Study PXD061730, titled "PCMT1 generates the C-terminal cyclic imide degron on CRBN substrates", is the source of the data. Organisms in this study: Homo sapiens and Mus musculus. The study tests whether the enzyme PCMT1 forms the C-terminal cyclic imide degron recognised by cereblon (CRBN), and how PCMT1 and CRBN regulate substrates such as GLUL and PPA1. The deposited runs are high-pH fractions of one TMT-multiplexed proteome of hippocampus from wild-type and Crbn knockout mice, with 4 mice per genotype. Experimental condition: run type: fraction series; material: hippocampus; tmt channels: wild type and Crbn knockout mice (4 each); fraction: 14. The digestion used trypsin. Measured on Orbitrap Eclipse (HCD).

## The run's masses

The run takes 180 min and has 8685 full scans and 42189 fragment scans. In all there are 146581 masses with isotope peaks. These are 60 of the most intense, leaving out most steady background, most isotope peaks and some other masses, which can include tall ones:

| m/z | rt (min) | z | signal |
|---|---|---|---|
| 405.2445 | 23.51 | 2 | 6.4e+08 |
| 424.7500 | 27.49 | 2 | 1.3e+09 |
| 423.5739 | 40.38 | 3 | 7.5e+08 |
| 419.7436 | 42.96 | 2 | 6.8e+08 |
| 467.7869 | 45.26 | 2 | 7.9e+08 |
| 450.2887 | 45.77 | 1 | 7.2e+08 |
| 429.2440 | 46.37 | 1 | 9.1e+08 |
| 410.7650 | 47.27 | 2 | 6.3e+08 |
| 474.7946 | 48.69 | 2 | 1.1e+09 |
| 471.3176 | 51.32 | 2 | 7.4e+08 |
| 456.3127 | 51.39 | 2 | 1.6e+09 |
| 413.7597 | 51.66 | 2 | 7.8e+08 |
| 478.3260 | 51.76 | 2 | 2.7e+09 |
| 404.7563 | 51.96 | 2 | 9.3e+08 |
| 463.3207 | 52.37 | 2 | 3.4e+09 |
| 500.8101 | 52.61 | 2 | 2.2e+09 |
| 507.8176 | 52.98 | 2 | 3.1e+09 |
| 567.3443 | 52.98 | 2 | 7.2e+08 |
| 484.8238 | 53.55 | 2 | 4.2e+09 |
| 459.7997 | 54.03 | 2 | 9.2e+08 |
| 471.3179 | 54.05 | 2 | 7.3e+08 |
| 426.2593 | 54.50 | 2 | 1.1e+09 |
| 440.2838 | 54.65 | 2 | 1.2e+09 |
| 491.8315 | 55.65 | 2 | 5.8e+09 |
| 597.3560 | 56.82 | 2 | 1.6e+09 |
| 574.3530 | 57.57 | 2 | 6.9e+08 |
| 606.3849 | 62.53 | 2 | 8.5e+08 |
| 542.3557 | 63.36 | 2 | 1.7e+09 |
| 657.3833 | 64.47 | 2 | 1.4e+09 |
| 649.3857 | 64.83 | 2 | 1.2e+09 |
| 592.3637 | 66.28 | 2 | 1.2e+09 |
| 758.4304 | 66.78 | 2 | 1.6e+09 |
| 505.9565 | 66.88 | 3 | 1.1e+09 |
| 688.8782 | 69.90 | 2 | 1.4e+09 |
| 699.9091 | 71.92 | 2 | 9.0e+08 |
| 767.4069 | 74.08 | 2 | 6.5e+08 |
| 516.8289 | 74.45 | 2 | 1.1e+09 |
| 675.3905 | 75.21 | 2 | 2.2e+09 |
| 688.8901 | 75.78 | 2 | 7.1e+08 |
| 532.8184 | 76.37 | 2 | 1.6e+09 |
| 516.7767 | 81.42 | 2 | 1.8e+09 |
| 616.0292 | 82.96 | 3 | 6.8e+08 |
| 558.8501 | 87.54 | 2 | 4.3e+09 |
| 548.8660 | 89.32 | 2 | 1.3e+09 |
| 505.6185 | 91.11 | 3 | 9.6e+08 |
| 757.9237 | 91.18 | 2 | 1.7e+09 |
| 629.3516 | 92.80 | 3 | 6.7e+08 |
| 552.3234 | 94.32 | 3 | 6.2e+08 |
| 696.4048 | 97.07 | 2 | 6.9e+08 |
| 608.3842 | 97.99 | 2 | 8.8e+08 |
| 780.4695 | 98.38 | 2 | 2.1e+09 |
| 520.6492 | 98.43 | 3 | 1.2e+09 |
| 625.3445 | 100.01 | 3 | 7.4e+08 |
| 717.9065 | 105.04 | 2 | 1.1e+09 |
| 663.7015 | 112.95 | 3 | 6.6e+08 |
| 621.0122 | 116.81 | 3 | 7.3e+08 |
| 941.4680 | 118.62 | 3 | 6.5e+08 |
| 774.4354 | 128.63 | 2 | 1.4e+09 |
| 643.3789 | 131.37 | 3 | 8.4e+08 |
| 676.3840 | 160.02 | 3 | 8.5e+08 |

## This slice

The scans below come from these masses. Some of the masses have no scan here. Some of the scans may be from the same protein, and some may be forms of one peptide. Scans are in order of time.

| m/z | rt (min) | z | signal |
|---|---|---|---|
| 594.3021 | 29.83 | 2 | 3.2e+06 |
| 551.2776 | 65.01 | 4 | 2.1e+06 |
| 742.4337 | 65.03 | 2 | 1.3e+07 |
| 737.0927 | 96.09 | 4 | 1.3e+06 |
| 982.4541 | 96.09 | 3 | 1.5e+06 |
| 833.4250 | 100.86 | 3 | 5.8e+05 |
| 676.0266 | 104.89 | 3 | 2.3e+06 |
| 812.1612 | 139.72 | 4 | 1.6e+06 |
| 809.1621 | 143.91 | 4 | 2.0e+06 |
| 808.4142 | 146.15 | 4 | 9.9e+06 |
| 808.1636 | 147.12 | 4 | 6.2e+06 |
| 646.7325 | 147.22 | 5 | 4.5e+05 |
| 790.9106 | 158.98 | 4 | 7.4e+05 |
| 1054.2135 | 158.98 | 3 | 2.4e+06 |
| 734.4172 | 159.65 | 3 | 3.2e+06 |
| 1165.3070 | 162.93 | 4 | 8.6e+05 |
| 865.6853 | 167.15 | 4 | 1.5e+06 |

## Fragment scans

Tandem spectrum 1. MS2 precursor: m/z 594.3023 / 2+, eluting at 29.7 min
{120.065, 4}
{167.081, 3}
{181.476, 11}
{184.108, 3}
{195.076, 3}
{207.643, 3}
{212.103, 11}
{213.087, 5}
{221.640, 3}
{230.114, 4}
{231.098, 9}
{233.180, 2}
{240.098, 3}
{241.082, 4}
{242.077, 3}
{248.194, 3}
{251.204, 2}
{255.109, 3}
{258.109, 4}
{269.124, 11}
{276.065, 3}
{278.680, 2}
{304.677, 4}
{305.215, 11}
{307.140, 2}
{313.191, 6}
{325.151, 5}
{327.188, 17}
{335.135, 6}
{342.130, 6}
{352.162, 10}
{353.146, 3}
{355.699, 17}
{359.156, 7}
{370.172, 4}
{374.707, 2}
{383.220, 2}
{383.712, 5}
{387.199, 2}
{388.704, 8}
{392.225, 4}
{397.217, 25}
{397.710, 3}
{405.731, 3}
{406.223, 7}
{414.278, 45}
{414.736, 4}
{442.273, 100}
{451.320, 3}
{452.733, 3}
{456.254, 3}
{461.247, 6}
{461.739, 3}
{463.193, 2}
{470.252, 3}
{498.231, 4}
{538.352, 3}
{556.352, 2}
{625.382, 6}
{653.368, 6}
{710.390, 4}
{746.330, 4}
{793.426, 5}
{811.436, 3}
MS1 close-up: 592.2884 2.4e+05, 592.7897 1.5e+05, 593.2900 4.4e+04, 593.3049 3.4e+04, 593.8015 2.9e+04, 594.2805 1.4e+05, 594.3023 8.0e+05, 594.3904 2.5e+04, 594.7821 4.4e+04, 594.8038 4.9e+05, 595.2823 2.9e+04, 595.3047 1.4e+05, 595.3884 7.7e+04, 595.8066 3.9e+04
Peptide matches:
1. [+304.2071]-HPNGTQET (confident)
What each peak is: y1 at 120.065, internal-PN-CO at 184.108, internal-PN at 212.103, internal-TQ at 230.114, y2-H2O at 231.098, internal-QE-H2O at 240.098, internal-QE at 258.109, internal-PNG at 269.124, intact tag at 305.215, b4++ at 355.699, y3-H2O at 359.156, internal-PNGT at 370.172, b5-H2O++ at 397.217, b5-NH3++ at 397.710, b5++ at 406.223, a1 at 414.278, b1 at 442.273, b6-H2O++ at 461.247, b6-NH3++ at 461.739, b6++ at 470.252, internal-PNGTQ at 498.231, b3 at 653.368, b4 at 710.390, y7 at 746.330, b5-H2O at 793.426, b5 at 811.436

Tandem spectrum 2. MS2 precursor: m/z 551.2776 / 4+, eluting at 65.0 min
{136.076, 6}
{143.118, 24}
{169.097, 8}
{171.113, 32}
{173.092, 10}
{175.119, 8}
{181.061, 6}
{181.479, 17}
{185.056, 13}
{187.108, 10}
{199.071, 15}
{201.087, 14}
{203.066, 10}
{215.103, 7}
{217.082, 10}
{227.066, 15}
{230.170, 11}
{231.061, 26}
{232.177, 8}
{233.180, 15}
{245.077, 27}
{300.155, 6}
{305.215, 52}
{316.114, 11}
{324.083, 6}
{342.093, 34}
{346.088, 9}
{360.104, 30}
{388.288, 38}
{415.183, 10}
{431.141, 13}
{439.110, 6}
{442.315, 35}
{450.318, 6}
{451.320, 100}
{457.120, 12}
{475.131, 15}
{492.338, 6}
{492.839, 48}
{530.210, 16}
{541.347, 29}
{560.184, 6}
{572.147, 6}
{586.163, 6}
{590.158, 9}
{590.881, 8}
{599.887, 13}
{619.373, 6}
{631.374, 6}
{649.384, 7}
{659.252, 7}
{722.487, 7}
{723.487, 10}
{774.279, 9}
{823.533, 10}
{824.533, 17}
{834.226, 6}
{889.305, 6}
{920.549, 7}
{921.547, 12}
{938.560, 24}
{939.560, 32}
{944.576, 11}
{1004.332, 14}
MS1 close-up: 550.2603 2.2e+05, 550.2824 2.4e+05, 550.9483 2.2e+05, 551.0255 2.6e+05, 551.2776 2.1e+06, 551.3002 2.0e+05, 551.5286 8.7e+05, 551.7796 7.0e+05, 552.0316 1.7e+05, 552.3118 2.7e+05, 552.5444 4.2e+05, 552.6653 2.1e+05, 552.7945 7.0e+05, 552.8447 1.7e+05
Peptide matches:
1. VAEDDEDDDVDTK[+304.2071]K[+304.2071] (confident)
What each peak is: a2 at 143.118, b2 at 171.113, b3 at 300.155, intact tag at 305.215, internal-AED at 316.114, internal-EDD-H2O at 342.093, internal-DDD at 346.088, internal-EDD at 360.104, b4 at 415.183, internal-AEDD at 431.141, y2++ at 442.315, y1 at 451.320, internal-DDED at 475.131, y3++ at 492.839, b5 at 530.210, y4-H2O++ at 541.347, y5-H2O++ at 590.881, y5++ at 599.887, internal-DTK[+304.2071]-H2O at 631.374, internal-DTK[+304.2071] at 649.384, b6 at 659.252, b7 at 774.279, b8 at 889.305, b9 at 1004.332

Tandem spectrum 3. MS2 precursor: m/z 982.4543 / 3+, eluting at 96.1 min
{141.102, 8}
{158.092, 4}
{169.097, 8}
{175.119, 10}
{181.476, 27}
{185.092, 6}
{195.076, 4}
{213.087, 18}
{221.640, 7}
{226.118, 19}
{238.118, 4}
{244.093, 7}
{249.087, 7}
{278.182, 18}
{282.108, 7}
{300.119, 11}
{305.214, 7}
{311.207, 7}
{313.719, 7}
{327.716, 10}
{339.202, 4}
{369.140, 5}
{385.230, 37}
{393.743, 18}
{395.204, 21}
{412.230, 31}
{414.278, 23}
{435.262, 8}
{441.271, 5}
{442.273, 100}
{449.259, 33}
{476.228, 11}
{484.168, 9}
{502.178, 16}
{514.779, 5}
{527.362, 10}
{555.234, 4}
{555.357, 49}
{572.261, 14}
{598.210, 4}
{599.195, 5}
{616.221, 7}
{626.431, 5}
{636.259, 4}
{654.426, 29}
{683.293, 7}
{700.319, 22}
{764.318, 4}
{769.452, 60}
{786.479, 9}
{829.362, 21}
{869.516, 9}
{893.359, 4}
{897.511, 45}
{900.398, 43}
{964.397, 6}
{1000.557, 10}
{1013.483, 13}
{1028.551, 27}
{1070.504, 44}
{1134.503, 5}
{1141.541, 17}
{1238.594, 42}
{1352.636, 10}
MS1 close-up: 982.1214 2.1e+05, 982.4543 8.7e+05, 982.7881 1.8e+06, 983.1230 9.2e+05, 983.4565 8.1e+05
Peptide matches:
1. [+304.2071]-HLVDQMPDSSDNPAGLAEQC[+57.0215]PGM[+15.9949]R (confident)
What each peak is: internal-PA-CO at 141.102, y1-NH3 at 158.092, internal-PA at 169.097, y1 at 175.119, internal-PD-CO at 185.092, internal-PD at 213.087, b1++ at 221.640, internal-PAG at 226.118, internal-DQ at 244.093, b2++ at 278.182, internal-PDS-H2O at 282.108, internal-PDS at 300.119, intact tag at 305.214, b3++ at 327.716, internal-PAGL at 339.202, b4++ at 385.230, y4-CH4SO at 412.230, a1 at 414.278, b1 at 442.273, b5++ at 449.259, y4 at 476.228, internal-PDSSD at 502.178, b6++ at 514.779, a2 at 527.362, b2 at 555.357, y5-CH4SO at 572.261, internal-PDSSDN at 616.221, a3 at 626.431, y5 at 636.259, b3 at 654.426, y6-CH4SO at 700.319, y6 at 764.318, b4 at 769.452, y7-CH4SO at 829.362, a5 at 869.516, y7 at 893.359, b5 at 897.511, y8-CH4SO at 900.398, y8 at 964.397, a6 at 1000.557, y9-CH4SO at 1013.483, b6 at 1028.551, y10-CH4SO at 1070.504, y10 at 1134.503, y11-CH4SO at 1141.541, y12-CH4SO at 1238.594, y13-CH4SO at 1352.636

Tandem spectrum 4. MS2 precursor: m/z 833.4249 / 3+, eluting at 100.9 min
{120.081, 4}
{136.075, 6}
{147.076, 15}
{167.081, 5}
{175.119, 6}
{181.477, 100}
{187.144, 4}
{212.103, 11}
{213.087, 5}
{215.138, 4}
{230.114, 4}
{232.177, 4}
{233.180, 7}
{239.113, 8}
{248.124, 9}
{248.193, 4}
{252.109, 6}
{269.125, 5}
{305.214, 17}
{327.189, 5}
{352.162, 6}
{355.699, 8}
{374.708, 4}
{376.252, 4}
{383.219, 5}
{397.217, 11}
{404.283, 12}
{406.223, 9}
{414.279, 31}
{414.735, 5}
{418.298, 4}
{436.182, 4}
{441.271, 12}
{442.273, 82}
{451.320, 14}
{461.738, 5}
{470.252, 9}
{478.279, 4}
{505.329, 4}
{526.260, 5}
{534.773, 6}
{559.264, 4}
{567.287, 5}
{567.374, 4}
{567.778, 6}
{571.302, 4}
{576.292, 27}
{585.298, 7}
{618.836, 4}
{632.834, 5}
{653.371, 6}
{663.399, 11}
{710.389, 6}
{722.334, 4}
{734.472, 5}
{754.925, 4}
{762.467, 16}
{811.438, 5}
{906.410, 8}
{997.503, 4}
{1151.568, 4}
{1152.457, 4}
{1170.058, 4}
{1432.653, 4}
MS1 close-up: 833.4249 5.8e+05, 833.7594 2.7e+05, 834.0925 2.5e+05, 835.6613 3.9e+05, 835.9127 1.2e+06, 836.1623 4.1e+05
Against scan 1, this peptide measures about 1310.66 Da heavier. Shared peaks include that scan's b1, b3, b4, b4++, b5, b5++ and b6++.
Peptide matches:
1. [+304.2071]-HPNGTQETILLNHTFNETQ (confident)
What each peak is: imm. F at 120.081, y1 at 147.076, internal-TI-CO at 187.144, internal-PN at 212.103, internal-TI at 215.138, y2-H2O at 230.114, internal-HT at 239.113, y2 at 248.124, internal-NH at 252.109, internal-PNG at 269.125, intact tag at 305.214, b3++ at 327.189, b4++ at 355.699, b5-H2O++ at 397.217, b5++ at 406.223, a1 at 414.279, b1 at 442.273, b6-NH3++ at 461.738, b6++ at 470.252, internal-LLNH at 478.279, b7-NH3++ at 526.260, b7++ at 534.773, b8-H2O++ at 576.292, b8++ at 585.298, b9-H2O++ at 632.834, b3 at 653.371, b4 at 710.389, b11++ at 754.925, b5 at 811.438, b8-H2O at 1151.568

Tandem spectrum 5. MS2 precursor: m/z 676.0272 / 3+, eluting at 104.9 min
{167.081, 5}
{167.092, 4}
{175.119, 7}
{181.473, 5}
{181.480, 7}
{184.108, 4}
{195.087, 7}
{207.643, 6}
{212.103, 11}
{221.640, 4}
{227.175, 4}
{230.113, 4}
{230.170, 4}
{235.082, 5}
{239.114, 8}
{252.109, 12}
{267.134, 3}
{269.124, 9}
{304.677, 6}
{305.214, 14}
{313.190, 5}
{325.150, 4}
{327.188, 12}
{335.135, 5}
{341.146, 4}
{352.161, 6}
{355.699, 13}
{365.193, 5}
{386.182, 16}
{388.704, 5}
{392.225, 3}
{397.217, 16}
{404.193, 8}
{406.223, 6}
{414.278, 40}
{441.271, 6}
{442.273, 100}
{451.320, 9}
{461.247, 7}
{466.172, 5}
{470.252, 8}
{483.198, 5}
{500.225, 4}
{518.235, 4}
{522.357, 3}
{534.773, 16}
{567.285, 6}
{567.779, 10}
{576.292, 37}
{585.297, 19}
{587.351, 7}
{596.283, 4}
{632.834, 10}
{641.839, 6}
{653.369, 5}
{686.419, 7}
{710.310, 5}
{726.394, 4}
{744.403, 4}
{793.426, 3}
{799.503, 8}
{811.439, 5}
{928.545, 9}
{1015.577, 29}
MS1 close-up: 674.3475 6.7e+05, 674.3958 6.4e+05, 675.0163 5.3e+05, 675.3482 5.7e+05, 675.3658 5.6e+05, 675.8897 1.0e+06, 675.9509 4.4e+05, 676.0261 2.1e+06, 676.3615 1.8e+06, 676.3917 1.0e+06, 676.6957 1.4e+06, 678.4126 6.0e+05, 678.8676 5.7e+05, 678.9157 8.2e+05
Compared with scan 4, this peptide measures about 472.19 Da lighter. The peaks in common include that scan's b3, b3++, b4++, b5, b5++, b6++, b7++ and b8++.
Peptide matches:
1. [+304.2071]-HPNGTQETILLNHTF (confident)
What each peak is: internal-PN-CO at 184.108, internal-PN at 212.103, b1++ at 221.640, internal-IL at 227.175, internal-TQ at 230.113, internal-HT at 239.114, internal-NH at 252.109, y2 at 267.134, internal-PNG at 269.124, intact tag at 305.214, b3++ at 327.188, b4++ at 355.699, internal-LNH at 365.193, y3-H2O at 386.182, b5-H2O++ at 397.217, y3 at 404.193, b5++ at 406.223, a1 at 414.278, b1 at 442.273, b6-H2O++ at 461.247, b6++ at 470.252, y4-H2O at 500.225, y4 at 518.235, b7++ at 534.773, b8-H2O++ at 576.292, b8++ at 585.297, b9-H2O++ at 632.834, b9++ at 641.839, b3 at 653.369, y6-H2O at 726.394, y6 at 744.403, b5-H2O at 793.426, b5 at 811.439

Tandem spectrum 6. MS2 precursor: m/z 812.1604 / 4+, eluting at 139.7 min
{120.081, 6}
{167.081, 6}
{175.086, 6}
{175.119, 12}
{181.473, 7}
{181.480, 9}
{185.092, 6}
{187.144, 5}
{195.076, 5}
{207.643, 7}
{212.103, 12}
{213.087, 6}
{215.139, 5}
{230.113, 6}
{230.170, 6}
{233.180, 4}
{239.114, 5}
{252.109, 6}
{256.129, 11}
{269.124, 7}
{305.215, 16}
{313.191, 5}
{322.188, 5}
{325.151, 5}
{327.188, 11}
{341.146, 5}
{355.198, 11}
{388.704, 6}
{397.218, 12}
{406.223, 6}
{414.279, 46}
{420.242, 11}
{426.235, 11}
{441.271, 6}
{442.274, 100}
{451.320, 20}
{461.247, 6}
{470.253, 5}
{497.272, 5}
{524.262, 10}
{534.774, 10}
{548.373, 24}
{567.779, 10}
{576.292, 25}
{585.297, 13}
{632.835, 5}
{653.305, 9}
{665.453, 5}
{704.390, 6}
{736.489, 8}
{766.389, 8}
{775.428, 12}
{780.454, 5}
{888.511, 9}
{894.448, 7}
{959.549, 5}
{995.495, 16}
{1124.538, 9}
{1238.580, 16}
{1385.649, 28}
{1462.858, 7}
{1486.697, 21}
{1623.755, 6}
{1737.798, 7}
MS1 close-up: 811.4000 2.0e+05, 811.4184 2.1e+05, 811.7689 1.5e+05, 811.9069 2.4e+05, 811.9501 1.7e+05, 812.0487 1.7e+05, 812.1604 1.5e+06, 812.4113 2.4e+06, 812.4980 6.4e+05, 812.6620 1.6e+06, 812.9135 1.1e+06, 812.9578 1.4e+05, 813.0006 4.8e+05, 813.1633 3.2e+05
Relative to scan 4, the neutral mass is about 747.36 Da heavier. Shared peaks include scan 4's b1, b3++, b5++, b6++, b7++ and b8++. Moved by the same mass: scan 4's y1 to 894.448 (y6 here), y2 to 995.495 (y7 here).
Peptide matches:
1. [+304.2071]-HPNGTQETILLNHTFNETQIEW[+15.9949]FR (probable)
What each peak is: imm. F at 120.081, y1 at 175.119, internal-TI-CO at 187.144, internal-PN at 212.103, internal-TI at 215.139, internal-TQ at 230.113, internal-HT at 239.114, internal-NH at 252.109, internal-PNG at 269.124, intact tag at 305.215, y2 at 322.188, b3++ at 327.188, b5-H2O++ at 397.218, b5++ at 406.223, a1 at 414.279, b1 at 442.274, b6-H2O++ at 461.247, b6++ at 470.253, y3 at 524.262, b7++ at 534.774, b8-H2O++ at 576.292, b8++ at 585.297, b9-H2O++ at 632.835, y4 at 653.305, y5 at 766.389, y6 at 894.448, y7 at 995.495, y8 at 1124.538, y9 at 1238.580, y10 at 1385.649, y11 at 1486.697, y12 at 1623.755, y13 at 1737.798

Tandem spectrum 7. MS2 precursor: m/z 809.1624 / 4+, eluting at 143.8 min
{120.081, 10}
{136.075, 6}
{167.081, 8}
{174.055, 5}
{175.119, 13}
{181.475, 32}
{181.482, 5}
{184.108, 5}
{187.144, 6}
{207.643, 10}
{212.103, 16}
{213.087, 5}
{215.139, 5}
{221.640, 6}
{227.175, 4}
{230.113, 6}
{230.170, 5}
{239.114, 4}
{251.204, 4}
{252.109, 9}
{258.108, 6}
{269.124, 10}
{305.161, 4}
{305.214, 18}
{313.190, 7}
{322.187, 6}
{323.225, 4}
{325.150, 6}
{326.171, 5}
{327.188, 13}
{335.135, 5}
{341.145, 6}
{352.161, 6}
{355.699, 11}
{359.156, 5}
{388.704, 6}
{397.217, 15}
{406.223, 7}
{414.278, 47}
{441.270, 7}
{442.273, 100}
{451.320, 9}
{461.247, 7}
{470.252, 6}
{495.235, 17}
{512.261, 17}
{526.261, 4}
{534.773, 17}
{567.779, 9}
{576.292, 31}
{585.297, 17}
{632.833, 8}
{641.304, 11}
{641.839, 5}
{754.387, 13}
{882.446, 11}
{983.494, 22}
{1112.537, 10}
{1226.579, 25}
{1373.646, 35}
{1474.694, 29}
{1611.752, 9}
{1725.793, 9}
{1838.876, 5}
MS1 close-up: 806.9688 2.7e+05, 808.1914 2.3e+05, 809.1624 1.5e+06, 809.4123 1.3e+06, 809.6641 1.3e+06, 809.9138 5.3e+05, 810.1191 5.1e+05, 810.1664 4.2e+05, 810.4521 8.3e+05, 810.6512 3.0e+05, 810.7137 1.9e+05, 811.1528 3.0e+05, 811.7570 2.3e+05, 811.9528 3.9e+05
Compared with scan 6, this peptide measures about 11.99 Da lighter. Recurring here: that scan's b1, b3++, b5++, b6++, b7++, b8++, y1 and y2. Shifted by that mass: that scan's y3 to 512.261, y4 to 641.304, y5 to 754.387, y6 to 882.446, y7 to 983.494.
Peptide matches:
1. [+304.2071]-HPNGTQETILLNHTFNETQIEW[+3.9949]FR (probable)
What each peak is: imm. F at 120.081, y1 at 175.119, internal-PN-CO at 184.108, internal-TI-CO at 187.144, internal-PN at 212.103, internal-TI at 215.139, b1++ at 221.640, internal-IL at 227.175, internal-TQ at 230.113, internal-HT at 239.114, internal-NH at 252.109, internal-QE at 258.108, internal-PNG at 269.124, y2-NH3 at 305.161, intact tag at 305.214, y2 at 322.187, b3++ at 327.188, internal-TQE-H2O at 341.145, b4++ at 355.699, internal-TQE at 359.156, b5-H2O++ at 397.217, b5++ at 406.223, a1 at 414.278, b1 at 442.273, b6-H2O++ at 461.247, b6++ at 470.252, y3-NH3 at 495.235, y3 at 512.261, b7-NH3++ at 526.261, b7++ at 534.773, b8-H2O++ at 576.292, b8++ at 585.297, b9-H2O++ at 632.833, y4 at 641.304, b9++ at 641.839, y5 at 754.387, y6 at 882.446, y7 at 983.494, y8 at 1112.537, y9 at 1226.579, y10 at 1373.646, y11 at 1474.694, y12 at 1611.752, y13 at 1725.793, y14 at 1838.876

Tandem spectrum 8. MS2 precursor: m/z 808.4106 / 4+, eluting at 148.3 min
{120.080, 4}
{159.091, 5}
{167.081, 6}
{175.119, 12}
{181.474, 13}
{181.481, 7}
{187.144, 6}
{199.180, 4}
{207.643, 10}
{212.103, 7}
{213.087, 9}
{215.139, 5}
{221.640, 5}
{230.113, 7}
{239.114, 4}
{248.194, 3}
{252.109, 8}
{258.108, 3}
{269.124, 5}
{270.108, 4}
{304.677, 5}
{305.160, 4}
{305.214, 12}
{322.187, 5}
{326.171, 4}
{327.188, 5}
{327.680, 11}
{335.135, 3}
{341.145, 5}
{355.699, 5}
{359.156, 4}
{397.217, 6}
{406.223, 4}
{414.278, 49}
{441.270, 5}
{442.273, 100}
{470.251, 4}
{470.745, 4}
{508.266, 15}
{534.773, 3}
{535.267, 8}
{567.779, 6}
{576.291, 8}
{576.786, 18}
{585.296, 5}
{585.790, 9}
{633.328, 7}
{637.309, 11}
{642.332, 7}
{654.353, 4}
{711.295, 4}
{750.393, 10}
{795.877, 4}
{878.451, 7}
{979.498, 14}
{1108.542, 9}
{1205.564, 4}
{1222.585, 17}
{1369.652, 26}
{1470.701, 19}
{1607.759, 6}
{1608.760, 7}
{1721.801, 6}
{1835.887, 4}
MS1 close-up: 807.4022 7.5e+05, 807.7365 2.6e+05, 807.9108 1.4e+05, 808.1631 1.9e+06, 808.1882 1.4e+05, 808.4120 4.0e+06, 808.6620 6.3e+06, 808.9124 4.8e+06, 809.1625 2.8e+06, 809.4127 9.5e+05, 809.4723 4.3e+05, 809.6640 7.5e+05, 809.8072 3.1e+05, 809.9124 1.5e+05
Peptide matches:
1. [+304.2071]-HPN[+0.9840]GTQETILLNHTFNETQIEWFR (unlikely)
2. [+304.2071]-HPNGTQ[+0.9840]ETILLNHTFNETQIEWFR (unlikely)
The fragments leave the site open.
What each peak is (best match): imm. F at 120.080, imm. W at 159.091, y1 at 175.119, internal-TI-CO at 187.144, internal-TQ-H2O at 212.103, internal-PN[+0.9840] at 213.087, internal-TI at 215.139, b1++ at 221.640, internal-TQ at 230.113, internal-HT at 239.114, internal-NH at 252.109, internal-QE at 258.108, internal-PN[+0.9840]G at 270.108, y2-NH3 at 305.160, intact tag at 305.214, y2 at 322.187, b3++ at 327.680, internal-TQE-H2O at 341.145, internal-TQE at 359.156, a1 at 414.278, b1 at 442.273, b6++ at 470.745, y3 at 508.266, b7++ at 535.267, b8-H2O++ at 576.786, b8++ at 585.790, b9-H2O++ at 633.328, y4 at 637.309, b9++ at 642.332, b3 at 654.353, y5 at 750.393, y12-NH3++ at 795.877, y6 at 878.451, y7 at 979.498, y8 at 1108.542, y9-NH3 at 1205.564, y9 at 1222.585, y10 at 1369.652, y11 at 1470.701, y12 at 1607.759, y12 isotope at 1608.760, y13 at 1721.801

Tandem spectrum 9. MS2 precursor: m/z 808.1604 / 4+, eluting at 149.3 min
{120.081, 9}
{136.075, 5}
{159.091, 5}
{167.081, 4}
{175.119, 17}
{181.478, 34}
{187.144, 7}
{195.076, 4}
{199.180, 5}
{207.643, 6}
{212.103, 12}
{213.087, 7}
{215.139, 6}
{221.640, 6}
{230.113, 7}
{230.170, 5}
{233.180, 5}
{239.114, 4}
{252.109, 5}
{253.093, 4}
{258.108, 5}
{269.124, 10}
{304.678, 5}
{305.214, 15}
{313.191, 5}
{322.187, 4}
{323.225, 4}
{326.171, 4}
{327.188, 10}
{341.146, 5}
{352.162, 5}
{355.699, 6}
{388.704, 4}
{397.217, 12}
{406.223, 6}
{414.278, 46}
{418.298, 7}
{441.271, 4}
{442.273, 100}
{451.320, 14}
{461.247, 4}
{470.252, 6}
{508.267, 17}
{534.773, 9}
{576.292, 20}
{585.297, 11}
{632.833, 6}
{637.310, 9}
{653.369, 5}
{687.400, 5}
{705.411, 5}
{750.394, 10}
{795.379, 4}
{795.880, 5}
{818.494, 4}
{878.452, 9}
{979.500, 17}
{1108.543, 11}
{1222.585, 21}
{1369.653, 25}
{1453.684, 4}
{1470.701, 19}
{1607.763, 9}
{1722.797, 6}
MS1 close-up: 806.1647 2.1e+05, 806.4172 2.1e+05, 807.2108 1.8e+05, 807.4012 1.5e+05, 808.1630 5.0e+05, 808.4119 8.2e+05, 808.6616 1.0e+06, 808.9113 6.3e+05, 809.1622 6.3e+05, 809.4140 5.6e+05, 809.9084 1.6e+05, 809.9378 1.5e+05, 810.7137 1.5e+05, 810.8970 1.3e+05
Compared with scan 7, the neutral mass is about 4.01 Da lighter. Shared peaks include scan 7's b3++, b4++, b5++, b6++, b7++, b8++, y1 and y2. Shifted by that mass: that scan's y4 to 637.310, y5 to 750.394, y6 to 878.452, y7 to 979.500, y8 to 1108.543.
Peptide matches:
1. [+304.2071]-HPNGTQETILLNHTFNETQIEWFR (confident)
What each peak is: imm. F at 120.081, imm. W at 159.091, y1 at 175.119, internal-TI-CO at 187.144, internal-PN at 212.103, internal-TI at 215.139, b1++ at 221.640, internal-TQ at 230.113, internal-HT at 239.114, internal-NH at 252.109, internal-QE at 258.108, internal-PNG at 269.124, intact tag at 305.214, y2 at 322.187, b3++ at 327.188, b4++ at 355.699, b5-H2O++ at 397.217, b5++ at 406.223, a1 at 414.278, b1 at 442.273, b6-H2O++ at 461.247, b6++ at 470.252, y3 at 508.267, b7++ at 534.773, b8-H2O++ at 576.292, b8++ at 585.297, b9-H2O++ at 632.833, y4 at 637.310, b3 at 653.369, y5 at 750.394, y12-H2O++ at 795.379, y12-H2O++ isotope at 795.880, y6 at 878.452, y7 at 979.500, y8 at 1108.543, y9 at 1222.585, y10 at 1369.653, y11-NH3 at 1453.684, y11 at 1470.701, y12 at 1607.763

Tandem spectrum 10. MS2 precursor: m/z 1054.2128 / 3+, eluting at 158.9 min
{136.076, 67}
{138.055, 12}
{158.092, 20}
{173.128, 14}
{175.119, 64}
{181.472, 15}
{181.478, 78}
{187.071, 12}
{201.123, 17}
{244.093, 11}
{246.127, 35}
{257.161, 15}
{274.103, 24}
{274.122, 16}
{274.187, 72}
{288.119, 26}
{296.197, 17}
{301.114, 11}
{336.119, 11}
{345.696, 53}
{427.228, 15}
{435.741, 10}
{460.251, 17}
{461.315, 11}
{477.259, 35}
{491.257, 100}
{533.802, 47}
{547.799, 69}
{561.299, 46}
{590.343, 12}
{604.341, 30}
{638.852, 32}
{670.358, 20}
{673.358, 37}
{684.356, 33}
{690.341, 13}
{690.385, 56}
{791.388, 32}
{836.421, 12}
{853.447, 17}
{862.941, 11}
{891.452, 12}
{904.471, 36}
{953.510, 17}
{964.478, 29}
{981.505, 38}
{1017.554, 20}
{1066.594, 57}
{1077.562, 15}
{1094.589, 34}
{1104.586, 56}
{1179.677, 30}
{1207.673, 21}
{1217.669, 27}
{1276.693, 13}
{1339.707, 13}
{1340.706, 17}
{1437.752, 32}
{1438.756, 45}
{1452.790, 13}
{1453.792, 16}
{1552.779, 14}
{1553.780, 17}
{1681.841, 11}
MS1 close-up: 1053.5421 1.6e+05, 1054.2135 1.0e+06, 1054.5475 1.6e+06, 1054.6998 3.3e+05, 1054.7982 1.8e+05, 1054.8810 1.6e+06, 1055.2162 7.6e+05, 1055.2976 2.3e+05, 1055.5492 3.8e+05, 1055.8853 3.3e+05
Peptide matches:
1. [+304.2071]-RNDYQLIC[+57.0215]IQDGYLSLLTETGEVR (confident)
What each peak is: imm. Y at 136.076, y1-NH3 at 158.092, internal-LS-CO at 173.128, y1 at 175.119, internal-GE at 187.071, internal-LS at 201.123, internal-QD at 244.093, internal-IC[+57.0215]-CO at 246.127, y2-NH3 at 257.161, internal-IC[+57.0215] at 274.122, y2 at 274.187, internal-ETG at 288.119, internal-QDG at 301.114, internal-DGY at 336.119, b3++ at 345.696, b4++ at 427.228, y4 at 460.251, b1 at 461.315, b5++ at 491.257, b6++ at 547.799, y5 at 561.299, b7++ at 604.341, b3-NH3 at 673.358, b8++ at 684.356, y6 at 690.341, b3 at 690.385, y7 at 791.388, b4-NH3 at 836.421, b4 at 853.447, y8 at 904.471, a5 at 953.510, b5-NH3 at 964.478, b5 at 981.505, y9 at 1017.554, a6 at 1066.594, b6-NH3 at 1077.562, b6 at 1094.589, y10 at 1104.586, a7 at 1179.677, b7 at 1207.673, y11 at 1217.669, y13 at 1437.752, y13 isotope at 1438.756, y14 at 1552.779, y14 isotope at 1553.780

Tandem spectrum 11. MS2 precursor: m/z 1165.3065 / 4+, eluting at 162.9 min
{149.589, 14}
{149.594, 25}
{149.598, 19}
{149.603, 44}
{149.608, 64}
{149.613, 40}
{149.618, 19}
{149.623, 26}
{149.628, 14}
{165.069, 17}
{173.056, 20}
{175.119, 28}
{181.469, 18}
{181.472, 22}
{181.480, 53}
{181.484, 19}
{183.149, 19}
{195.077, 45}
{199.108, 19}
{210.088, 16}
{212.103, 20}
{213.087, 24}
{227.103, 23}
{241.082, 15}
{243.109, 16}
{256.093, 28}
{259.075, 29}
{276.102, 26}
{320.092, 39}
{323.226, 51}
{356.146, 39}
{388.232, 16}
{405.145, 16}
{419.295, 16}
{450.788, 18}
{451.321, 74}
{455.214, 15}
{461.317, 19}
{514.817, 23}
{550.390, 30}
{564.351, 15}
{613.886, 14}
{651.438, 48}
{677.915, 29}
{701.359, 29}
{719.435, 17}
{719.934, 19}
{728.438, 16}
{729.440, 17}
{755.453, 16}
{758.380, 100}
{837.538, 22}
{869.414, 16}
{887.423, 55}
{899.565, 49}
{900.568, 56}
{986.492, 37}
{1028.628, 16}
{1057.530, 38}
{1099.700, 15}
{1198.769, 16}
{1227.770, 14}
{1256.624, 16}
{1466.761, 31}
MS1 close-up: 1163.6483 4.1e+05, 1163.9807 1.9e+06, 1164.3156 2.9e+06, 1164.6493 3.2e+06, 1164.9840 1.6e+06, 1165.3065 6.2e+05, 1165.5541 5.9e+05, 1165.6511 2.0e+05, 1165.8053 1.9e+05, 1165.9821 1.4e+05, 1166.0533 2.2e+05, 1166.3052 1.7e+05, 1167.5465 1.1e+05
Peptide matches:
1. [+304.2071]-EM[+15.9949]QENDASM[+15.9949]RDVVFNYLHATAFQGTPLAQAVEGPSENVR (possible)
What each peak is: y1 at 175.119, y3 at 388.232, internal-M[+15.9949]QE at 405.145, y6 at 701.359, y7 at 758.380, y8-H2O at 869.414, y8 at 887.423, y9 at 986.492, y10 at 1057.530, y12 at 1256.624, y14 at 1466.761

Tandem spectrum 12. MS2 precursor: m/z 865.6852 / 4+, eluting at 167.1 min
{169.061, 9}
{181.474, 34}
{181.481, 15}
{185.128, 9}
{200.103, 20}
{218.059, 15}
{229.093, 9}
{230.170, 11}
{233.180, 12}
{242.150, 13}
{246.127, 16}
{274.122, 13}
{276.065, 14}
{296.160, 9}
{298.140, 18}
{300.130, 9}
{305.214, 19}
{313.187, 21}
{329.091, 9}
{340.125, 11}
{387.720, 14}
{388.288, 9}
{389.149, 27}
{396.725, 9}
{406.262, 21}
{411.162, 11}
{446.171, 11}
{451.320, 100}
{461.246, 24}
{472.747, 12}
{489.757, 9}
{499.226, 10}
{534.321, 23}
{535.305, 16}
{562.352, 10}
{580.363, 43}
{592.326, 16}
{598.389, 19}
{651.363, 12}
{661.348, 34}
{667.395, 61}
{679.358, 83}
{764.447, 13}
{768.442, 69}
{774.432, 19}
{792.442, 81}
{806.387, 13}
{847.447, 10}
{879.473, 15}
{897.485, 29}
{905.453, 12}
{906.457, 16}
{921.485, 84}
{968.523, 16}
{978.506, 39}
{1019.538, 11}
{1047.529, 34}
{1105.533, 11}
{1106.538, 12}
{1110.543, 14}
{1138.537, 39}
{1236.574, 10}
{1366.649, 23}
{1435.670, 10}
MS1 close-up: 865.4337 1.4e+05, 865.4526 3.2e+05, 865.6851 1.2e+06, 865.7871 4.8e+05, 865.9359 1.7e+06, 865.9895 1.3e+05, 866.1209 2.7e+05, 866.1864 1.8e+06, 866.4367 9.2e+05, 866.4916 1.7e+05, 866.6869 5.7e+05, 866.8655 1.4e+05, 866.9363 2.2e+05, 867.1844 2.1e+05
Peptide matches:
1. [+304.2071]-TEGSLEGC[+57.0215]LDC[+57.0215]LLQALAQNNAETSEK[+304.2071] (confident)
What each peak is: internal-AL at 185.128, internal-QA at 200.103, internal-GC[+57.0215] at 218.059, internal-NN at 229.093, internal-LQ at 242.150, internal-C[+57.0215]L-CO at 246.127, internal-C[+57.0215]L at 274.122, internal-DC[+57.0215] at 276.065, internal-NNA at 300.130, intact tag at 305.214, internal-LQA at 313.187, internal-C[+57.0215]LD at 389.149, b1 at 406.262, internal-GC[+57.0215]LD at 446.171, y1 at 451.320, b2 at 535.305, y2-H2O at 562.352, y2 at 580.363, b3 at 592.326, a4 at 651.363, b4-H2O at 661.348, y3 at 667.395, b4 at 679.358, a5 at 764.447, y4 at 768.442, b5-H2O at 774.432, b5 at 792.442, y5-H2O at 879.473, y5 at 897.485, b6 at 921.485, y6 at 968.523, b7 at 978.506, a8 at 1110.543, b8 at 1138.537, b10 at 1366.649

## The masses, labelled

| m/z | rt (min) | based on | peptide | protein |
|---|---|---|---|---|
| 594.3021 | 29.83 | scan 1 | [+304.2071]-HPNGTQET | Aco2 |
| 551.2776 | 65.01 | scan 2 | VAEDDEDDDVDTK[+304.2071]K[+304.2071] | Ptma |
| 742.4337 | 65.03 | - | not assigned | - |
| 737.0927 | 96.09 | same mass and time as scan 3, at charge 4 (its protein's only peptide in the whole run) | [+304.2071]-HLVDQMPDSSDNPAGLAEQC[+57.0215]PGM[+15.9949]R | Cdkn1b (rests on one peptide) |
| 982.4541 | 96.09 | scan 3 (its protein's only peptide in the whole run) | [+304.2071]-HLVDQMPDSSDNPAGLAEQC[+57.0215]PGM[+15.9949]R | Cdkn1b (rests on one peptide) |
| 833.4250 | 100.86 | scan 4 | [+304.2071]-HPNGTQETILLNHTFNETQ | Aco2 |
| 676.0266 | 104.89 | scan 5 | [+304.2071]-HPNGTQETILLNHTF | Aco2 |
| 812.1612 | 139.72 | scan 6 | [+304.2071]-HPNGTQETILLNHTFNETQIEW[+15.9949]FR | Aco2 |
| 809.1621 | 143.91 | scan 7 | [+304.2071]-HPNGTQETILLNHTFNETQIEW[+3.9949]FR | Aco2 |
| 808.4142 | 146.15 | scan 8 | [+304.2071]-HPN[+0.9840]GTQETILLNHTFNETQIEWFR (only a guess) | Aco2, if the peptide is right |
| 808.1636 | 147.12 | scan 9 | [+304.2071]-HPNGTQETILLNHTFNETQIEWFR | Aco2 |
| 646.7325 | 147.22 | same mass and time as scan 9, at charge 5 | [+304.2071]-HPNGTQETILLNHTFNETQIEWFR | Aco2 |
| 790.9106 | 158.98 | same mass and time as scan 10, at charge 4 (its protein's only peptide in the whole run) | [+304.2071]-RNDYQLIC[+57.0215]IQDGYLSLLTETGEVR | Eif5a2 (rests on one peptide) |
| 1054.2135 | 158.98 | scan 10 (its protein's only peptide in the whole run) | [+304.2071]-RNDYQLIC[+57.0215]IQDGYLSLLTETGEVR | Eif5a2 (rests on one peptide) |
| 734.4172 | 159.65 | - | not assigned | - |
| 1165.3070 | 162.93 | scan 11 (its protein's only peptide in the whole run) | [+304.2071]-EM[+15.9949]QENDASM[+15.9949]RDVVFNYLHATAFQGTPLAQAVEGPSENVR (uncertain) | UQCRC1, if the peptide is right (rests on one peptide) |
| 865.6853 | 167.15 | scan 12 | [+304.2071]-TEGSLEGC[+57.0215]LDC[+57.0215]LLQALAQNNAETSEK[+304.2071] | Rap1gds1 |

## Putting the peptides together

- Scans 1, 4, 5, 6, 7 and 9: 4 peptides of Aconitate hydratase, mitochondrial (Aco2, Q99KI0). These scans cover residues 744-767 of its 780 residues. Scan 8 may belong here too.